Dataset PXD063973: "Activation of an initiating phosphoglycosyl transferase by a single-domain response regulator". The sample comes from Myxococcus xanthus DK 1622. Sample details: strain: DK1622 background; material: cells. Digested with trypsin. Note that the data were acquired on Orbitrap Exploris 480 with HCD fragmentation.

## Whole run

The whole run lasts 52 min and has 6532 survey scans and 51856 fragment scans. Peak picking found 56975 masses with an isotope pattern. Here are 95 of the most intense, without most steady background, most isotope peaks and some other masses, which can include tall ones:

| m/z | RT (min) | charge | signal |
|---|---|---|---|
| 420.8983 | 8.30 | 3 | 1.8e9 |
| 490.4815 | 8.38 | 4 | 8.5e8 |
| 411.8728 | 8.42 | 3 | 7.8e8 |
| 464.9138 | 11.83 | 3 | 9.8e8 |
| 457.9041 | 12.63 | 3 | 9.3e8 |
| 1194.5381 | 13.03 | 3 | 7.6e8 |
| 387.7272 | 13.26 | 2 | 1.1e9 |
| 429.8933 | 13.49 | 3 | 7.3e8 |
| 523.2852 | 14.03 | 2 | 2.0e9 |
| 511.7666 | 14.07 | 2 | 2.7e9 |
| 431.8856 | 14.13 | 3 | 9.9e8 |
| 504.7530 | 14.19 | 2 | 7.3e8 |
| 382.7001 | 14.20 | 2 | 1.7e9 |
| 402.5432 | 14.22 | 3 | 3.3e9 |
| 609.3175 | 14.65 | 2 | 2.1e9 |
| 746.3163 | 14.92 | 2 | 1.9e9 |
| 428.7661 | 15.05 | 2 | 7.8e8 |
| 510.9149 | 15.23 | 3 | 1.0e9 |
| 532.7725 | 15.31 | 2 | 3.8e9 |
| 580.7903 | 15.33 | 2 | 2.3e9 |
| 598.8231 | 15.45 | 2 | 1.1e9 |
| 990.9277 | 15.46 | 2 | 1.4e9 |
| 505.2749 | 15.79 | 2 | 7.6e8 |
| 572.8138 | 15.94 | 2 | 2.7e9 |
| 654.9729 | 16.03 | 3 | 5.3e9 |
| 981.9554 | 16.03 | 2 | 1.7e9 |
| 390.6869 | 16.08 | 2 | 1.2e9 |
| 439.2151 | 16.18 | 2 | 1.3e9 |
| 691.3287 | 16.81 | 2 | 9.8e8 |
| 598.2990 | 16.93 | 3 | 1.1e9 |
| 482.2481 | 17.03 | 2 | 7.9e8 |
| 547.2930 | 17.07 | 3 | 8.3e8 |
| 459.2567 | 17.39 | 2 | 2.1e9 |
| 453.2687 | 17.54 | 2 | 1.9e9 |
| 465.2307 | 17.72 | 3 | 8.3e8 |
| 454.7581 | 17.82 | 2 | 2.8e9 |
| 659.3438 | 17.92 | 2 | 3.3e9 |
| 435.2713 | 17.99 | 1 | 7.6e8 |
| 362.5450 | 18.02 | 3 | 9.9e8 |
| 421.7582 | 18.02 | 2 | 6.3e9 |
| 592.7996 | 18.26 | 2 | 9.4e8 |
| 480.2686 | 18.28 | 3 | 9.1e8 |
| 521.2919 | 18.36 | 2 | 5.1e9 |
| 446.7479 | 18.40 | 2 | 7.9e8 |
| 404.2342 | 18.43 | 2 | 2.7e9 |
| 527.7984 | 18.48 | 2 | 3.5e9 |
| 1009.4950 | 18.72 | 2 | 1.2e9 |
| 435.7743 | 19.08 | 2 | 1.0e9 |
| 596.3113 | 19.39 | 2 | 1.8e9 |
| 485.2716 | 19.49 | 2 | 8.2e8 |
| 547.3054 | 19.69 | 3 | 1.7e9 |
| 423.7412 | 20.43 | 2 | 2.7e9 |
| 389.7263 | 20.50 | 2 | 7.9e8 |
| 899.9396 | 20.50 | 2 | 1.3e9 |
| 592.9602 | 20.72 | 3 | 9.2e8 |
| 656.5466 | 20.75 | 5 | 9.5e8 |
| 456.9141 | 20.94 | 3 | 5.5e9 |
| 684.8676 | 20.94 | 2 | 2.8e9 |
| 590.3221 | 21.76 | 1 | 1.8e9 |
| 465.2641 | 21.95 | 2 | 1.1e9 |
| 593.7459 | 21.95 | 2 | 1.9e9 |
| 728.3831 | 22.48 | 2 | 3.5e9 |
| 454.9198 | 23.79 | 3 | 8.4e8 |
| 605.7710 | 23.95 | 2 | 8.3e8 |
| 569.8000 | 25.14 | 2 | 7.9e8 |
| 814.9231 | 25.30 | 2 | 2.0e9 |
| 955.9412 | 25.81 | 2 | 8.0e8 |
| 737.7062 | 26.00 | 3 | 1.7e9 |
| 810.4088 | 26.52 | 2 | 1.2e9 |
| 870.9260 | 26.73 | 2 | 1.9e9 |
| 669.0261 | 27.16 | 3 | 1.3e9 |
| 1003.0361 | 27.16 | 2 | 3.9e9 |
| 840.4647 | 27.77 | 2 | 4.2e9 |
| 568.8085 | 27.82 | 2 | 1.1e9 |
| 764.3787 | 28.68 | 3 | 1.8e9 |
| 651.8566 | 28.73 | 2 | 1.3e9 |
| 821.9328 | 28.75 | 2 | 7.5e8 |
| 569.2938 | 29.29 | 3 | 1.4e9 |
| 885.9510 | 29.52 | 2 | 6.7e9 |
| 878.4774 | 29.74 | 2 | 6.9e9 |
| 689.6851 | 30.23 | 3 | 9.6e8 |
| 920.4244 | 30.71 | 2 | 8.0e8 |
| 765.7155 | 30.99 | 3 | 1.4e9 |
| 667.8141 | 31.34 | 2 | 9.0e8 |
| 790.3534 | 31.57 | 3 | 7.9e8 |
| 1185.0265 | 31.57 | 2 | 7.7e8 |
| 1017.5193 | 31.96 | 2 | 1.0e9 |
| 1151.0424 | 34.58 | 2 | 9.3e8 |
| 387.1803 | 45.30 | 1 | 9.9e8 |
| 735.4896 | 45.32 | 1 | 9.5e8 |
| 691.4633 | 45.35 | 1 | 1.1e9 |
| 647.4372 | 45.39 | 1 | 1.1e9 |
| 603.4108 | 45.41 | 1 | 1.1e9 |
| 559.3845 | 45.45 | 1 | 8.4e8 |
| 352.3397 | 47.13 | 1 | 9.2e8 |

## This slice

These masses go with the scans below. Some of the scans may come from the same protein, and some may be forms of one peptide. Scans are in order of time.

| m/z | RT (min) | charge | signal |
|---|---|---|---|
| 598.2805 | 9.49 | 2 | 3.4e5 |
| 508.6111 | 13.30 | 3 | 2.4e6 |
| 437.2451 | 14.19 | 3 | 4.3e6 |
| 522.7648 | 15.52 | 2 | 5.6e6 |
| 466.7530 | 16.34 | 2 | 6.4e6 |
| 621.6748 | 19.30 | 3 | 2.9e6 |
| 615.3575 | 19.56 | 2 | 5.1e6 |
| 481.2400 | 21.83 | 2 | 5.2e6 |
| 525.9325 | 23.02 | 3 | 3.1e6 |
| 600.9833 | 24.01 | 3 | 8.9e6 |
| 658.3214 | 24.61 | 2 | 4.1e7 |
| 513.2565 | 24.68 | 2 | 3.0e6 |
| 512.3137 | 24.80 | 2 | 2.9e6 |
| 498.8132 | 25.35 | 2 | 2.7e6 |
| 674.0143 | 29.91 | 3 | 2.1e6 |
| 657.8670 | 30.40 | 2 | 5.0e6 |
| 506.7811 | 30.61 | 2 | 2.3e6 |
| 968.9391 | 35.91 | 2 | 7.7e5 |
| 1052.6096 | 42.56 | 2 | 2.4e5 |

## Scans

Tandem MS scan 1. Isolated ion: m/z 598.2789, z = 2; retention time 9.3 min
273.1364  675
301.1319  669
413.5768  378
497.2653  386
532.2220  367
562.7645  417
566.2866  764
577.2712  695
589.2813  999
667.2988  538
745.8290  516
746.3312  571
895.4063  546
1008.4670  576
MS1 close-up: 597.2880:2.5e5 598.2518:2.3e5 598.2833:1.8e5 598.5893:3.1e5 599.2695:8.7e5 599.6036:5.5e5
Annotated peaks: -
Interpretation: no peptide assigned

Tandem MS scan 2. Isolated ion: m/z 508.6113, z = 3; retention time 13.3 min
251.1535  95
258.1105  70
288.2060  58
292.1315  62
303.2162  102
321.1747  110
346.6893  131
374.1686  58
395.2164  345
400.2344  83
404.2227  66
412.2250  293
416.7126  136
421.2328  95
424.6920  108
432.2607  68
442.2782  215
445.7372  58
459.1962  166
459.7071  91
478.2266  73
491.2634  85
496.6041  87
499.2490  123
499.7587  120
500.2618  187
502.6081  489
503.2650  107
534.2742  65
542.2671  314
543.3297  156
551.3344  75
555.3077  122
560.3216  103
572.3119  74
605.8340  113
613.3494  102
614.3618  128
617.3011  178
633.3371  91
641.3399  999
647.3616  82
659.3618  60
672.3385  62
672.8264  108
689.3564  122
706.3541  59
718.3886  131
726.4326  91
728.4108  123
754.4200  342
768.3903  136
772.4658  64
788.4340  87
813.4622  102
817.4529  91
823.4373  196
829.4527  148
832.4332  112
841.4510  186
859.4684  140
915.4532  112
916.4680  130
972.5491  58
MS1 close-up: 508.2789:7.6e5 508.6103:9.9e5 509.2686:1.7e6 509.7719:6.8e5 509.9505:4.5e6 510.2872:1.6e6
Annotated peaks: {"303.2162": "y2", "404.2227": "y10+++", "421.2328": "y7-H2O++", "432.2607": "y3", "502.6081": "prec-H2O+++", "534.2742": "b5-H2O", "555.3077": "y9++", "560.3216": "y4", "605.8340": "y10++", "641.3399": "y11++", "647.3616": "b6-H2O", "672.3385": "y5-NH3", "689.3564": "y5", "718.3886": "b7-H2O", "788.4340": "y6", "817.4529": "b8-H2O", "841.4510": "y7-H2O", "859.4684": "y7", "972.5491": "y8"}
Interpretation: ELATHLAVEQEKR
Chance of being right: 99%
Protein: histidine kinase (MXAN_2785, Q1D8M1)

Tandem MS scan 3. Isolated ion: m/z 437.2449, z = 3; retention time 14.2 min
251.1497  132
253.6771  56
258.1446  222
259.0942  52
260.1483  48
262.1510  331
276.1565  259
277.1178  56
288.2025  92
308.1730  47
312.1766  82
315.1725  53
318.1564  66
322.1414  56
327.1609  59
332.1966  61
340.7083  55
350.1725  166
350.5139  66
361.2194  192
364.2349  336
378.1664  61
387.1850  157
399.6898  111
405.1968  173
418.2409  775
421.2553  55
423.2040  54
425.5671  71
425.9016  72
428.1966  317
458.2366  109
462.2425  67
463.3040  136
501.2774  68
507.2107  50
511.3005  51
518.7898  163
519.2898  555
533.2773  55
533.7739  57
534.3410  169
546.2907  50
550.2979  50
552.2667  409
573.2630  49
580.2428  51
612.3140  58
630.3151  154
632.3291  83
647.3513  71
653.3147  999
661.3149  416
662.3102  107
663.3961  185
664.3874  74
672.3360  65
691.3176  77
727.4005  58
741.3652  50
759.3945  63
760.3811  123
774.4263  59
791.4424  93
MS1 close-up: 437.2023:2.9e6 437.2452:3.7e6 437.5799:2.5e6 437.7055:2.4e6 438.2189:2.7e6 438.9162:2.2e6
Annotated peaks: {"258.1446": "internal TGV", "260.1483": "y5++", "262.1510": "y2", "308.1730": "internal HVA", "315.1725": "y6-H2O++", "332.1966": "b6++", "361.2194": "y3", "364.2349": "b3", "418.2409": "y4", "421.2553": "internal LHVA", "463.3040": "b4", "501.2774": "y5-H2O", "519.2898": "y5", "533.2773": "y10-H2O++", "533.7739": "y10-NH3++", "534.3410": "b5", "630.3151": "y6-NH3", "647.3513": "y6", "791.4424": "b7"}
Interpretation: LLHVAEQTGVSR
Chance of being right: 99%
Protein: Methylmalonyl-CoA mutase, beta subunit (mutA, Q1DA38)

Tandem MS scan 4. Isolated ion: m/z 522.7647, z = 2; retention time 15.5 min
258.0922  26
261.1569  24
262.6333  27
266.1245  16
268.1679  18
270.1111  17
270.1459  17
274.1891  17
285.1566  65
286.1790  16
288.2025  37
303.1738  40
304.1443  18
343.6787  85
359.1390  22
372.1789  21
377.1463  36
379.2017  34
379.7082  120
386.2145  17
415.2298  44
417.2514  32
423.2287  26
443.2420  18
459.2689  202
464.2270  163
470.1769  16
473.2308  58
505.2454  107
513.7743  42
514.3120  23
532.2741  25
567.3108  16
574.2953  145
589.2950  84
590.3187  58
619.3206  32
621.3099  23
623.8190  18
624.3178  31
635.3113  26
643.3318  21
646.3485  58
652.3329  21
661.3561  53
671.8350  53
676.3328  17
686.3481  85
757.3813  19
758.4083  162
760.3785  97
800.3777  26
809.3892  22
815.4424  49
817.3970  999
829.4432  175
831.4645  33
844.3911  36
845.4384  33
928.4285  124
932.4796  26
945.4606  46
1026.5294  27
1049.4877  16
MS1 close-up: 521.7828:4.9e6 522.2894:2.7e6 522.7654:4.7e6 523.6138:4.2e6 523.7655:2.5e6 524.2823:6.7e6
Annotated peaks: {"285.1566": "b3", "359.1390": "internal GWD", "372.1789": "y6-NH3++", "459.2689": "y4", "464.2270": "y8-H2O++", "473.2308": "y8++", "574.2953": "y5", "760.3785": "y6", "800.3777": "y7-NH3", "817.3970": "y7", "928.4285": "y8-NH3", "945.4606": "y8"}
Interpretation: VQGWDGVQR
Chance of being right: 99%
Protein: histidine kinase (MXAN_2785, Q1D8M1)

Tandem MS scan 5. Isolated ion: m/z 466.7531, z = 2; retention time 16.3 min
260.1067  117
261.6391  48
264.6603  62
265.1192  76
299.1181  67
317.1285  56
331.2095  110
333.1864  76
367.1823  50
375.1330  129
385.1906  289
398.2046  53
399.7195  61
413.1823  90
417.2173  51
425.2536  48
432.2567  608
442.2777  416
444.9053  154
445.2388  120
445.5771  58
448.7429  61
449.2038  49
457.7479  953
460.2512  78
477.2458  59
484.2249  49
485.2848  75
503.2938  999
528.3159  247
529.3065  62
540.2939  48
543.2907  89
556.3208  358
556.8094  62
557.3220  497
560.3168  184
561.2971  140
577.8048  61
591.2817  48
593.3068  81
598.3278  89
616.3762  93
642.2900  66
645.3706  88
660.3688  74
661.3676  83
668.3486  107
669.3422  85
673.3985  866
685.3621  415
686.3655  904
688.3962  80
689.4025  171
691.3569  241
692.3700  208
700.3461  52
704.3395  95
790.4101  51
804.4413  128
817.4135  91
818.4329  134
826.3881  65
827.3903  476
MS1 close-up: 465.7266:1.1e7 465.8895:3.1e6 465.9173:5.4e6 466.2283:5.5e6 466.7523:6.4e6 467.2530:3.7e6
Annotated peaks: {"260.1067": "b2", "299.1181": "b3-H2O", "317.1285": "b3", "331.2095": "y3", "413.1823": "b4-NH3", "432.2567": "y4", "457.7479": "prec-H2O++", "484.2249": "b5-NH3", "485.2848": "y5-H2O", "503.2938": "y5", "616.3762": "y6", "673.3985": "y7", "804.4413": "y8"}
Interpretation: QMGIATVGR
Chance of being right: 99%
Protein: histidine kinase (MXAN_2785, Q1D8M1)
Probably mixed in: NMENPLGR/2 at m/z 465.73, with b3 375.1330, y4 442.2777, y5 556.3208, y6 685.3621

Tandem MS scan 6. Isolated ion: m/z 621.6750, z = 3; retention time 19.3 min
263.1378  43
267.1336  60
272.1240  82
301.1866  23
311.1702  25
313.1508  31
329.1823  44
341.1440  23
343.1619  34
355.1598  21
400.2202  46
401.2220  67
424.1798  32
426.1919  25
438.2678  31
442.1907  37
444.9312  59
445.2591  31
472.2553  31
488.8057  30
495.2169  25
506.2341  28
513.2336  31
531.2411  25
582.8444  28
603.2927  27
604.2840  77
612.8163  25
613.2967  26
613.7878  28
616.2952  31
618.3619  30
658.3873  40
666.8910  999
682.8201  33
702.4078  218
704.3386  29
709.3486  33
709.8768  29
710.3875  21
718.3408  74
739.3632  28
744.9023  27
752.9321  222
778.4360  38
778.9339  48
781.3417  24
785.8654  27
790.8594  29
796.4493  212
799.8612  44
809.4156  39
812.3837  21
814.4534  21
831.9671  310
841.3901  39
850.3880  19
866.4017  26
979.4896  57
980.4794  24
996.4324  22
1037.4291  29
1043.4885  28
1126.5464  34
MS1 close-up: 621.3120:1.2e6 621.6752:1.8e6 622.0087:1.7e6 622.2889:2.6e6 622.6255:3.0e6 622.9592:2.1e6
Annotated peaks: {"272.1240": "b3", "341.1440": "b4-H2O", "343.1619": "internal TSGP", "442.1907": "b5-H2O", "488.8057": "y9++", "513.2336": "b6-H2O", "531.2411": "b6", "582.8444": "y11++", "618.3619": "y12++", "666.8910": "y13++", "702.4078": "y14++", "752.9321": "y15++", "796.4493": "y16++", "831.9671": "y17++"}
Interpretation: AEASTAPATSGPLPLRPAR
Chance of being right: 90%
Protein: Methylmalonyl-CoA mutase, beta subunit (mutA, Q1DA38)

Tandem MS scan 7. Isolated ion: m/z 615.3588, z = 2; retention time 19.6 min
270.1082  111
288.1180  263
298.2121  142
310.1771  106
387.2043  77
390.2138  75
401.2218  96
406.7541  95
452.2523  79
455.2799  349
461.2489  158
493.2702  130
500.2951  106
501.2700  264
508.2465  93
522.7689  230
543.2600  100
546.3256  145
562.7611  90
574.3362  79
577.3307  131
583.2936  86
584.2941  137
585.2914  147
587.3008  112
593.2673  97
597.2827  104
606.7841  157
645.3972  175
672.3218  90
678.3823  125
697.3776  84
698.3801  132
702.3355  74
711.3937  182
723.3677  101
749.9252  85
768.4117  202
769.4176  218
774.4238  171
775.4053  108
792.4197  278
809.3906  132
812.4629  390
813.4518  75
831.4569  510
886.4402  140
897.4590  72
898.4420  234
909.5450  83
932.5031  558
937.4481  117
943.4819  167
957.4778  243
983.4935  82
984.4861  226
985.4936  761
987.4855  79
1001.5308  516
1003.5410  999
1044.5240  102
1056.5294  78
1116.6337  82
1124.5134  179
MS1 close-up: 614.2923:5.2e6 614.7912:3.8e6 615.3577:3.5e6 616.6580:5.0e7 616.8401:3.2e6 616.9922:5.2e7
Annotated peaks: {"270.1082": "internal TGE-H2O", "288.1180": "internal TGE", "298.2121": "b3", "493.2702": "y10-H2O++", "546.3256": "y5", "645.3972": "y6", "813.4518": "y8-H2O", "831.4569": "y8", "932.5031": "y9", "1003.5410": "y10", "1116.6337": "y11"}
Interpretation: LLATGEVTQVAK
Chance of being right: 99%
Protein: histidine kinase (MXAN_2785, Q1D8M1)

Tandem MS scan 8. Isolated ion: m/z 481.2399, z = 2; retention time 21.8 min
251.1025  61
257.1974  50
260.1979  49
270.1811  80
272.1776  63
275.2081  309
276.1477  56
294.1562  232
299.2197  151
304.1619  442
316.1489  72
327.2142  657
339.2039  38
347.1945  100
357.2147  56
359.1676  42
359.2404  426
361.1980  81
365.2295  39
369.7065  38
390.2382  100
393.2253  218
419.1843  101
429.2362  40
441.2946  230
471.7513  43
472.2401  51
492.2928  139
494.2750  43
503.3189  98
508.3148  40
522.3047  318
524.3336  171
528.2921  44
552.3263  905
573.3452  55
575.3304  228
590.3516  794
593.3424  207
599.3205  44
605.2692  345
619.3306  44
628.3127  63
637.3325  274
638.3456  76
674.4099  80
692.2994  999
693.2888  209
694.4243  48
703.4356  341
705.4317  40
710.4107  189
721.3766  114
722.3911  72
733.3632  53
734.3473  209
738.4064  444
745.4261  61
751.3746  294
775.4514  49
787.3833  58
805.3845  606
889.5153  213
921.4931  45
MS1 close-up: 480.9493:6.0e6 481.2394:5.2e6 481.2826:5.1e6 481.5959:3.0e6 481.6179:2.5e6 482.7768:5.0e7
Annotated peaks: {"270.1811": "b3", "304.1619": "y2", "339.2039": "b4-H2O", "357.2147": "b4", "419.1843": "y3", "472.2401": "prec-H2O++", "605.2692": "y4", "692.2994": "y5", "805.3845": "y6"}
Interpretation: GVLSWDER
Chance of being right: 99%
Protein: histidine kinase (MXAN_2785, Q1D8M1)
Probably mixed in: RGIPQWISLDKK/3 at m/z 480.95, with y2 275.2081, b3 327.2142, y3 390.2382, y4 503.3189, b5 552.3263, y5 590.3516, y6 703.4356, b6 738.4064, y7 889.5153

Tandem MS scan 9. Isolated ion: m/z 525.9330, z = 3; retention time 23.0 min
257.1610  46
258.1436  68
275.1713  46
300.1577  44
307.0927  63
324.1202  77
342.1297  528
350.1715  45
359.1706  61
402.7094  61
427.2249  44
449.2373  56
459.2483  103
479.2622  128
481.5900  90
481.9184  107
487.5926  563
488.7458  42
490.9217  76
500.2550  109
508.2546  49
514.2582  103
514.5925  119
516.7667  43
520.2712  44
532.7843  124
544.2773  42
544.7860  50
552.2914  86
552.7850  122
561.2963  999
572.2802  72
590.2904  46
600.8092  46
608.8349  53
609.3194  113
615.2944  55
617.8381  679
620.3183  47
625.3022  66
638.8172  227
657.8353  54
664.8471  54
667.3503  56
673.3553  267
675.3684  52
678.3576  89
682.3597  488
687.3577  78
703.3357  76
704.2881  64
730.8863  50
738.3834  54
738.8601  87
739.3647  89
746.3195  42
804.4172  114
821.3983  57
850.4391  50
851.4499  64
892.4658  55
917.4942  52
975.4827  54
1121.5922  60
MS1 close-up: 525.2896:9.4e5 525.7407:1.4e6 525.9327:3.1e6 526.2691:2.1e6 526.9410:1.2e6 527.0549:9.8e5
Annotated peaks: {"300.1577": "b3", "359.1706": "y3-H2O", "516.7667": "y9++", "544.2773": "b5", "590.2904": "y10++", "638.8172": "y11++", "703.3357": "y12++", "738.8601": "y13++", "739.3647": "y13++ isotope"}
Interpretation: VAEPFEALRDASDR
Chance of being right: 90%
Protein: Methylmalonyl-CoA mutase, beta subunit (mutA, Q1DA38)

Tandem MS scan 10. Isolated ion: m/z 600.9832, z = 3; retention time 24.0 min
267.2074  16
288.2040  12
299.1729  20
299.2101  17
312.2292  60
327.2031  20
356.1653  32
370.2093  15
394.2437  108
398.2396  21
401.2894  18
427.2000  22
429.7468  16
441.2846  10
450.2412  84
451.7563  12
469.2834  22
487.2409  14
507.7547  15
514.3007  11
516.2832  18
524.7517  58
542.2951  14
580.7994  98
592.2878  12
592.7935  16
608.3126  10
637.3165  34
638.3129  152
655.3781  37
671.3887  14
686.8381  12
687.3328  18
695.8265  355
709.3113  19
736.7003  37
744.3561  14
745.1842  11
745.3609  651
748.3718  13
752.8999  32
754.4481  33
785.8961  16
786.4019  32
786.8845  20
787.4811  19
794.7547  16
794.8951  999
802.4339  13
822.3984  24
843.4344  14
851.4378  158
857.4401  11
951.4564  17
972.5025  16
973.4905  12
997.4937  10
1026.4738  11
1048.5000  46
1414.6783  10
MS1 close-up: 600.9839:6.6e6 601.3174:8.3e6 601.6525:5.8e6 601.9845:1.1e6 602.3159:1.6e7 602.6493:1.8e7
Annotated peaks: {"288.2040": "y2", "312.2292": "b3", "394.2437": "y6++", "401.2894": "y3", "451.7563": "y7++", "516.2832": "y8++", "580.7994": "y9++", "638.3129": "y10++", "695.8265": "y11++", "745.3609": "y12++", "748.3718": "b13-H2O++", "785.8961": "y13-H2O++", "787.4811": "y6", "794.8951": "y13++", "851.4378": "y14++"}
Interpretation: VLVVDDEEDTRELLR
Chance of being right: 99%
Protein: histidine kinase (MXAN_2785, Q1D8M1)

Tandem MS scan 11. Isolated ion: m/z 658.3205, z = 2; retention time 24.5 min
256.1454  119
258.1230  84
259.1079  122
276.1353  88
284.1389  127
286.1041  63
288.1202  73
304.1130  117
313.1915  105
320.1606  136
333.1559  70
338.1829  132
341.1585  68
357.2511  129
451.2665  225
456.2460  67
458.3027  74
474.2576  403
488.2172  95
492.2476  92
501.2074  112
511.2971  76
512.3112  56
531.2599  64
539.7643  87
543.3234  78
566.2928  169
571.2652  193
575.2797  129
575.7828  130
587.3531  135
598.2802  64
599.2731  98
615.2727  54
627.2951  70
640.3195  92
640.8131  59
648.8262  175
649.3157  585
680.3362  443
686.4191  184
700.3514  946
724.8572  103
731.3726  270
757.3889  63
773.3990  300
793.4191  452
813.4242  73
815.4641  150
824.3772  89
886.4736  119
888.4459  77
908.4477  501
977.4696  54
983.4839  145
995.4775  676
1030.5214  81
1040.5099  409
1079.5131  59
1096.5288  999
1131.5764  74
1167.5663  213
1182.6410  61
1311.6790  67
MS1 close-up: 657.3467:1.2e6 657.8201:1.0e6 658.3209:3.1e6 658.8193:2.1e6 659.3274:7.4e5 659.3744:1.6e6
Annotated peaks: {"258.1230": "b2-H2O", "259.1079": "b2-NH3", "276.1353": "b2", "333.1559": "b3", "456.2460": "y4-H2O", "474.2576": "y4", "492.2476": "y8++", "598.2802": "b5-H2O", "649.3157": "prec-H2O++", "700.3514": "y6", "824.3772": "b7-H2O", "983.4839": "y8", "1040.5099": "y9"}
Interpretation: QFGPWPEPTEK
Chance of being right: 90%
Protein: histidine kinase (MXAN_2785, Q1D8M1)
Probably mixed in: FATSDLNDLYR/2 at m/z 657.82, with b3 320.1606, y2 338.1829, y3 451.2665, y4 566.2928, y5 680.3362, y6 793.4191, y7 908.4477, y8 995.4775, y9 1096.5288, y10 1167.5663

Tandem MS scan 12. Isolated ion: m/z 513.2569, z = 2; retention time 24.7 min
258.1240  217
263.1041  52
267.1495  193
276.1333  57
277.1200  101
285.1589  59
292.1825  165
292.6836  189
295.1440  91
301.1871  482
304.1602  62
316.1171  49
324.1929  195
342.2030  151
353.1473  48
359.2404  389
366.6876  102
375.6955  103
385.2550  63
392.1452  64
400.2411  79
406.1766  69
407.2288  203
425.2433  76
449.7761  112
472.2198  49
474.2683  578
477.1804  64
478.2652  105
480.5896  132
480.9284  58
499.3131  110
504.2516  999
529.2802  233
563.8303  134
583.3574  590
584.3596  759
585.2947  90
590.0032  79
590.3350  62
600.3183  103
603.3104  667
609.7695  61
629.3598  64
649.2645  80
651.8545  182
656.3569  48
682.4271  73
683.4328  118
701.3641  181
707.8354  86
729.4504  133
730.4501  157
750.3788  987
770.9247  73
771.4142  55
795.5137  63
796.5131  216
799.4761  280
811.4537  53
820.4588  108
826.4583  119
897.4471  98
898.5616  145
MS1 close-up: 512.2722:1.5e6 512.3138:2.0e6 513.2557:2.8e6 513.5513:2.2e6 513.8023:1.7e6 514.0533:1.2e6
Annotated peaks: {"258.1240": "b2-H2O", "276.1333": "b2", "359.2404": "y3", "366.6876": "y6-H2O++", "375.6955": "y6++", "392.1452": "internal FED", "406.1766": "b3-NH3", "474.2683": "y4", "504.2516": "prec-H2O++", "585.2947": "y5-H2O", "603.3104": "y5", "649.2645": "b5-H2O", "750.3788": "y6", "897.4471": "y7"}
Interpretation: QFFEDLAR
Chance of being right: 99%
Protein: histidine kinase (MXAN_2785, Q1D8M1)
Probably mixed in: EVLVPPTLR/2 at m/z 512.31, with b3 342.2030, y5 583.3574, y6 682.4271, y7 795.5137

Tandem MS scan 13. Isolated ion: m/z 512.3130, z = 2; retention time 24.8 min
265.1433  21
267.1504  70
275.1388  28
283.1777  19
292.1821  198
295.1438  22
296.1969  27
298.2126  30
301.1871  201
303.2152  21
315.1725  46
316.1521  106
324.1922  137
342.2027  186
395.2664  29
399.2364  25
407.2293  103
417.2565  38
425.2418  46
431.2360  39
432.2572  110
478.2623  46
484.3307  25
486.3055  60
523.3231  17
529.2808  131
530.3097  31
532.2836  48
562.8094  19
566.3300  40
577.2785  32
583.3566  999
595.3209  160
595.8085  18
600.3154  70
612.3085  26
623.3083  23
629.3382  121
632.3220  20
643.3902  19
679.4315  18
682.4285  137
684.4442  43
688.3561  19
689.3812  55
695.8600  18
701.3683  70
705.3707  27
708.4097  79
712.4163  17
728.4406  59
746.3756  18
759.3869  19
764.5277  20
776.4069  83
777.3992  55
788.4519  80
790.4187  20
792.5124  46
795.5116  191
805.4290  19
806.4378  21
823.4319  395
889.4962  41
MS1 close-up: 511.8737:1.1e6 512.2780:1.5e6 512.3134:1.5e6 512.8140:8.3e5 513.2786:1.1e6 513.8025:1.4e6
Annotated peaks: {"283.1777": "y5-H2O++", "292.1821": "y5++", "324.1922": "b3-H2O", "342.2027": "b3", "486.3055": "y4", "566.3300": "y5-NH3", "583.3566": "y5", "682.4285": "y6", "795.5116": "y7"}
Interpretation: EVLVPPTLR
Chance of being right: 99%
Protein: histidine kinase (MXAN_2785, Q1D8M1)
Probably mixed in: SIDLYGLSR/2 at m/z 512.28, with b3 316.1521, y4 432.2572, y5 595.3209, y6 708.4097, y7 823.4319

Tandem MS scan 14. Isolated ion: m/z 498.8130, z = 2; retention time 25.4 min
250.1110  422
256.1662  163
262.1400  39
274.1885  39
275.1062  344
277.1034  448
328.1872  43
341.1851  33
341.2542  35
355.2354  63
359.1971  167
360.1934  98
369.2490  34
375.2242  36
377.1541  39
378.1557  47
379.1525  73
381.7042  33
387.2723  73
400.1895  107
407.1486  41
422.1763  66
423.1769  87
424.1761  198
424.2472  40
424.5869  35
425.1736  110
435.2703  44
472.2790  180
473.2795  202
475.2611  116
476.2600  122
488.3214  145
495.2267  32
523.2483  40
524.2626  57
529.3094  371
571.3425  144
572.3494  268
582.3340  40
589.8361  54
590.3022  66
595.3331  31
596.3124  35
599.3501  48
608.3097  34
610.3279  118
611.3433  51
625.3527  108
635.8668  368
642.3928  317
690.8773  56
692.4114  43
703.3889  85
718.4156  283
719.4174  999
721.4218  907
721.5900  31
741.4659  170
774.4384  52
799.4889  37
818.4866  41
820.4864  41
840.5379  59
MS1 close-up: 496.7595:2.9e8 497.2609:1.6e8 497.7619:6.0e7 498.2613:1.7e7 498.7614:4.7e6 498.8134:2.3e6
Annotated peaks: {"256.1662": "b3", "355.2354": "b4", "359.1971": "y3", "472.2790": "y4", "529.3094": "y5", "642.3928": "y6", "741.4659": "y7", "840.5379": "y8"}
Interpretation: GVVVLGISPR
Chance of being right: 99%
Protein: histidine kinase (MXAN_2785, Q1D8M1)

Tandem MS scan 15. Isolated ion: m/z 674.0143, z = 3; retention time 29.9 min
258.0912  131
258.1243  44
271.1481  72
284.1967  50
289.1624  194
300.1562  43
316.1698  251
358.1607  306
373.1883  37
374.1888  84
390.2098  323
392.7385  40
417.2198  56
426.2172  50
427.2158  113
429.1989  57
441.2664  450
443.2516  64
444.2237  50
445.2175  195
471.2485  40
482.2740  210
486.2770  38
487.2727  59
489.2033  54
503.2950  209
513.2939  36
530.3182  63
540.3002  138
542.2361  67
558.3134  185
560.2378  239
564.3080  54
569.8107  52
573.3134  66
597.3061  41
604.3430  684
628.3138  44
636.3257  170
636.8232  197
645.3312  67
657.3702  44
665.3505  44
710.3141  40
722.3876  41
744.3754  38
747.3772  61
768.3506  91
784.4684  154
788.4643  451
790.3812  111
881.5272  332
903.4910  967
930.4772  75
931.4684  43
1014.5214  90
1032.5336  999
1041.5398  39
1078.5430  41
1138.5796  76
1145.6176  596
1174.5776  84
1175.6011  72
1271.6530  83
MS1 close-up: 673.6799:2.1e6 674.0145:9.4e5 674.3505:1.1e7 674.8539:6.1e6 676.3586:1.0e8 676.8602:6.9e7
Annotated peaks: {"392.7385": "y7++", "441.2664": "y8++", "569.8107": "y10++", "768.3506": "b7", "784.4684": "y7", "881.5272": "y8", "1041.5398": "y9"}
Interpretation: GPLQEQDIPC(cam)PPQLASLR selected as M+1
Chance of being right: 45%
Next best: something unlisted (55%)
Protein: histidine kinase (MXAN_2785, Q1D8M1), if the peptide is right

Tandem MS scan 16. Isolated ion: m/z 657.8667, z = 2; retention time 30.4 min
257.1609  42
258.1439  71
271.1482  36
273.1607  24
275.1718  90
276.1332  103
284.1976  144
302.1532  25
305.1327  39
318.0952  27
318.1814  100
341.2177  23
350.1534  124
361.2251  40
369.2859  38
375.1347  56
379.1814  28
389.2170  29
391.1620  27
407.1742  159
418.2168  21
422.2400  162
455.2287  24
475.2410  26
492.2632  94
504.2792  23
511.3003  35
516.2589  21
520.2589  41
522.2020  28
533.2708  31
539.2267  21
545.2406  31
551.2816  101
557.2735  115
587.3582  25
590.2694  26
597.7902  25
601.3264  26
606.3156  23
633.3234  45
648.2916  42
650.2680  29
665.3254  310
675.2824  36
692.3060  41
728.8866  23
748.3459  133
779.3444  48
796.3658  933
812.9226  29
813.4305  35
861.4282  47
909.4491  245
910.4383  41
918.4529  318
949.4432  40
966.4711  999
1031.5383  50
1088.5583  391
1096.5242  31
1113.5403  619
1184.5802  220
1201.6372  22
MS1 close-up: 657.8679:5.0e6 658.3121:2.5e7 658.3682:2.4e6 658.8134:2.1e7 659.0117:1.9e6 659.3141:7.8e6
Annotated peaks: {"284.1976": "b3", "504.2792": "y4", "601.3264": "y11++", "633.3234": "y5", "748.3459": "y6", "861.4282": "y7", "918.4529": "y8", "1031.5383": "y9", "1088.5583": "y10", "1201.6372": "y11"}
Interpretation: LLGLGLDEDITR
Chance of being right: 99%
Protein: histidine kinase (MXAN_2785, Q1D8M1)
Probably mixed in: MAFGIMNEFQK/2 at m/z 658.31, with y2 275.1718, b3 350.1534, b4 407.1742, y3 422.2400, b5 520.2589, y4 551.2816, y5 665.3254, y6 796.3658, y7 909.4491, y8 966.4711, y9 1113.5403, y10 1184.5802

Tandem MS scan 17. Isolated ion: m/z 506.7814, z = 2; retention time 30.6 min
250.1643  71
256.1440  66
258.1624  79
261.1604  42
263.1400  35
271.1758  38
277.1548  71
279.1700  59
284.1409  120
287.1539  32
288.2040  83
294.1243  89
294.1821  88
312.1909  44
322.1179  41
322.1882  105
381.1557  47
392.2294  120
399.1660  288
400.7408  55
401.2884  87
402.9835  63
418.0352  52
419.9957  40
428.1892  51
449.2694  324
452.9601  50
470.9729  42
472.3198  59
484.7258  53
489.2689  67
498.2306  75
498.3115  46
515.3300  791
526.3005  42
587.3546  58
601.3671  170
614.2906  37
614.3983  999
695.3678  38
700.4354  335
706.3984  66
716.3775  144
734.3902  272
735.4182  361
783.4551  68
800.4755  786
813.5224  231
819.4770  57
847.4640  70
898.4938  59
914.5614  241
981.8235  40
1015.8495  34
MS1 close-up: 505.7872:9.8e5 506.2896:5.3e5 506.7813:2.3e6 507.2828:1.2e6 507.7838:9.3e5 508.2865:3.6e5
Annotated peaks: {"256.1440": "internal PW-CO", "271.1758": "y2-NH3", "284.1409": "internal PW", "288.2040": "y2", "381.1557": "b3-H2O", "392.2294": "y6-NH3++", "399.1660": "b3", "400.7408": "y6++", "401.2884": "y3", "449.2694": "y7++", "498.2306": "b4", "498.3115": "y4-NH3", "515.3300": "y4", "614.3983": "y5", "783.4551": "y6-NH3", "800.4755": "y6"}
Interpretation: DPWVNILR
Chance of being right: 99%
Protein: Methylmalonyl-CoA mutase, beta subunit (mutA, Q1DA38)

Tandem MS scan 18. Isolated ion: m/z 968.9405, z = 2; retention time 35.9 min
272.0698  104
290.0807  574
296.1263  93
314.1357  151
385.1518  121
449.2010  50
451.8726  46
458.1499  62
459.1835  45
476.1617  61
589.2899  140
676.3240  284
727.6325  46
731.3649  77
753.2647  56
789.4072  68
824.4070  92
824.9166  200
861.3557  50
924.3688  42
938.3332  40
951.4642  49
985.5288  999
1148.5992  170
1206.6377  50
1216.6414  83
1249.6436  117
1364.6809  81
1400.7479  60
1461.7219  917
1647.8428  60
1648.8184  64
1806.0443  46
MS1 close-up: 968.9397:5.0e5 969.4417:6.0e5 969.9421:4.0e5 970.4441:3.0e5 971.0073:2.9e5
Annotated peaks: {"272.0698": "b2-H2O", "290.0807": "b2", "296.1263": "internal PDT-H2O", "314.1357": "internal PDT", "458.1499": "b3-H2O", "476.1617": "b3", "589.2899": "y4", "676.3240": "y5", "731.3649": "y12++", "789.4072": "y6", "824.4070": "y13++", "985.5288": "y8", "1148.5992": "y9", "1249.6436": "y10", "1364.6809": "y11", "1461.7219": "y12"}
Interpretation: EC(cam)WPDTYPVISPWMR
Chance of being right: 99%
Protein: histidine kinase (MXAN_2785, Q1D8M1)

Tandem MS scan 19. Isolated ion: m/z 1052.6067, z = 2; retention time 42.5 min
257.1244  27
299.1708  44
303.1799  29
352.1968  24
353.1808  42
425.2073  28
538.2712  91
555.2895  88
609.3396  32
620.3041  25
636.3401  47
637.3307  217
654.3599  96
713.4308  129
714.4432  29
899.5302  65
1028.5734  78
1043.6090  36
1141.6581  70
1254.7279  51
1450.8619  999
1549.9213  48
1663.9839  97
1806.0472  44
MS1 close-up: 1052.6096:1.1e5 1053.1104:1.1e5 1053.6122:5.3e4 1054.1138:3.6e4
Annotated peaks: {"257.1244": "internal AAN", "299.1708": "b3", "303.1799": "y3", "352.1968": "b4-H2O", "353.1808": "b4-NH3", "555.2895": "b6", "636.3401": "b7-H2O", "637.3307": "b7-NH3", "654.3599": "b7", "713.4308": "y7", "899.5302": "y9", "1028.5734": "y10", "1043.6090": "prec-H2O++", "1141.6581": "y11", "1254.7279": "y12", "1450.8619": "y14", "1549.9213": "y15", "1663.9839": "y16", "1806.0472": "y18"}
Interpretation: QAVAANVPVLLESVPSLLGAR
Chance of being right: 50%
Next best: QAVAANVPVLLESVPSILGAR (50%)
Leucine and isoleucine cannot be told apart here.
Protein: histidine kinase (MXAN_2785, Q1D8M1)

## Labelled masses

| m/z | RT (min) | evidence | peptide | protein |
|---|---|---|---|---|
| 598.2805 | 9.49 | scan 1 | no label | - |
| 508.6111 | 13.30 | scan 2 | ELATHLAVEQEKR | histidine kinase (Q1D8M1) |
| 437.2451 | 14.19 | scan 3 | LLHVAEQTGVSR | mutA |
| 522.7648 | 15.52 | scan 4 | VQGWDGVQR | histidine kinase (Q1D8M1) |
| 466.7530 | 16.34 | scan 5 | QMGIATVGR | histidine kinase (Q1D8M1) |
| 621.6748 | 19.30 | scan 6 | AEASTAPATSGPLPLRPAR | mutA |
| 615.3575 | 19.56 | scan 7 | LLATGEVTQVAK | histidine kinase (Q1D8M1) |
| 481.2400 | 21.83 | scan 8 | GVLSWDER | histidine kinase (Q1D8M1) |
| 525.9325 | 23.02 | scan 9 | VAEPFEALRDASDR | mutA |
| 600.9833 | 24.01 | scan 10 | VLVVDDEEDTRELLR | histidine kinase (Q1D8M1) |
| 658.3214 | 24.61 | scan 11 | QFGPWPEPTEK | histidine kinase (Q1D8M1) |
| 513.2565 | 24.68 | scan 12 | QFFEDLAR | histidine kinase (Q1D8M1) |
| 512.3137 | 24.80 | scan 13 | EVLVPPTLR | histidine kinase (Q1D8M1) |
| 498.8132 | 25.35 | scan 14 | GVVVLGISPR | histidine kinase (Q1D8M1) |
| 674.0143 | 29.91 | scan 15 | GPLQEQDIPC(cam)PPQLASLR selected as M+1 (only a guess) | histidine kinase (Q1D8M1), if the peptide is right |
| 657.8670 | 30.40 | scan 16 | LLGLGLDEDITR | histidine kinase (Q1D8M1) |
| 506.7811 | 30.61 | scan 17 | DPWVNILR | mutA |
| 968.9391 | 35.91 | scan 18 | EC(cam)WPDTYPVISPWMR | histidine kinase (Q1D8M1) |
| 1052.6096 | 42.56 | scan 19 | QAVAANVPVLLESVPSLLGAR (I or L uncertain) | histidine kinase (Q1D8M1) |

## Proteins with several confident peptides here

- Scans 2, 4, 5, 7, 8, 10, 11, 12, 13, 14, 16, 18 and 19: 13 peptides of histidine kinase (MXAN_2785, Q1D8M1). These scans cover residues 156-170, 172-183, 308-339, 355-364, 373-393, 449-456, 507-515, 584-595, 656-664, 925-933 and 952-966 of its 1077 residues. Scan 15 may belong here too.
- Scans 3, 6, 9 and 17: 4 peptides of Methylmalonyl-CoA mutase, beta subunit (mutA, Q1DA38). These scans cover residues 155-166, 316-323 and 460-492 of its 626 residues.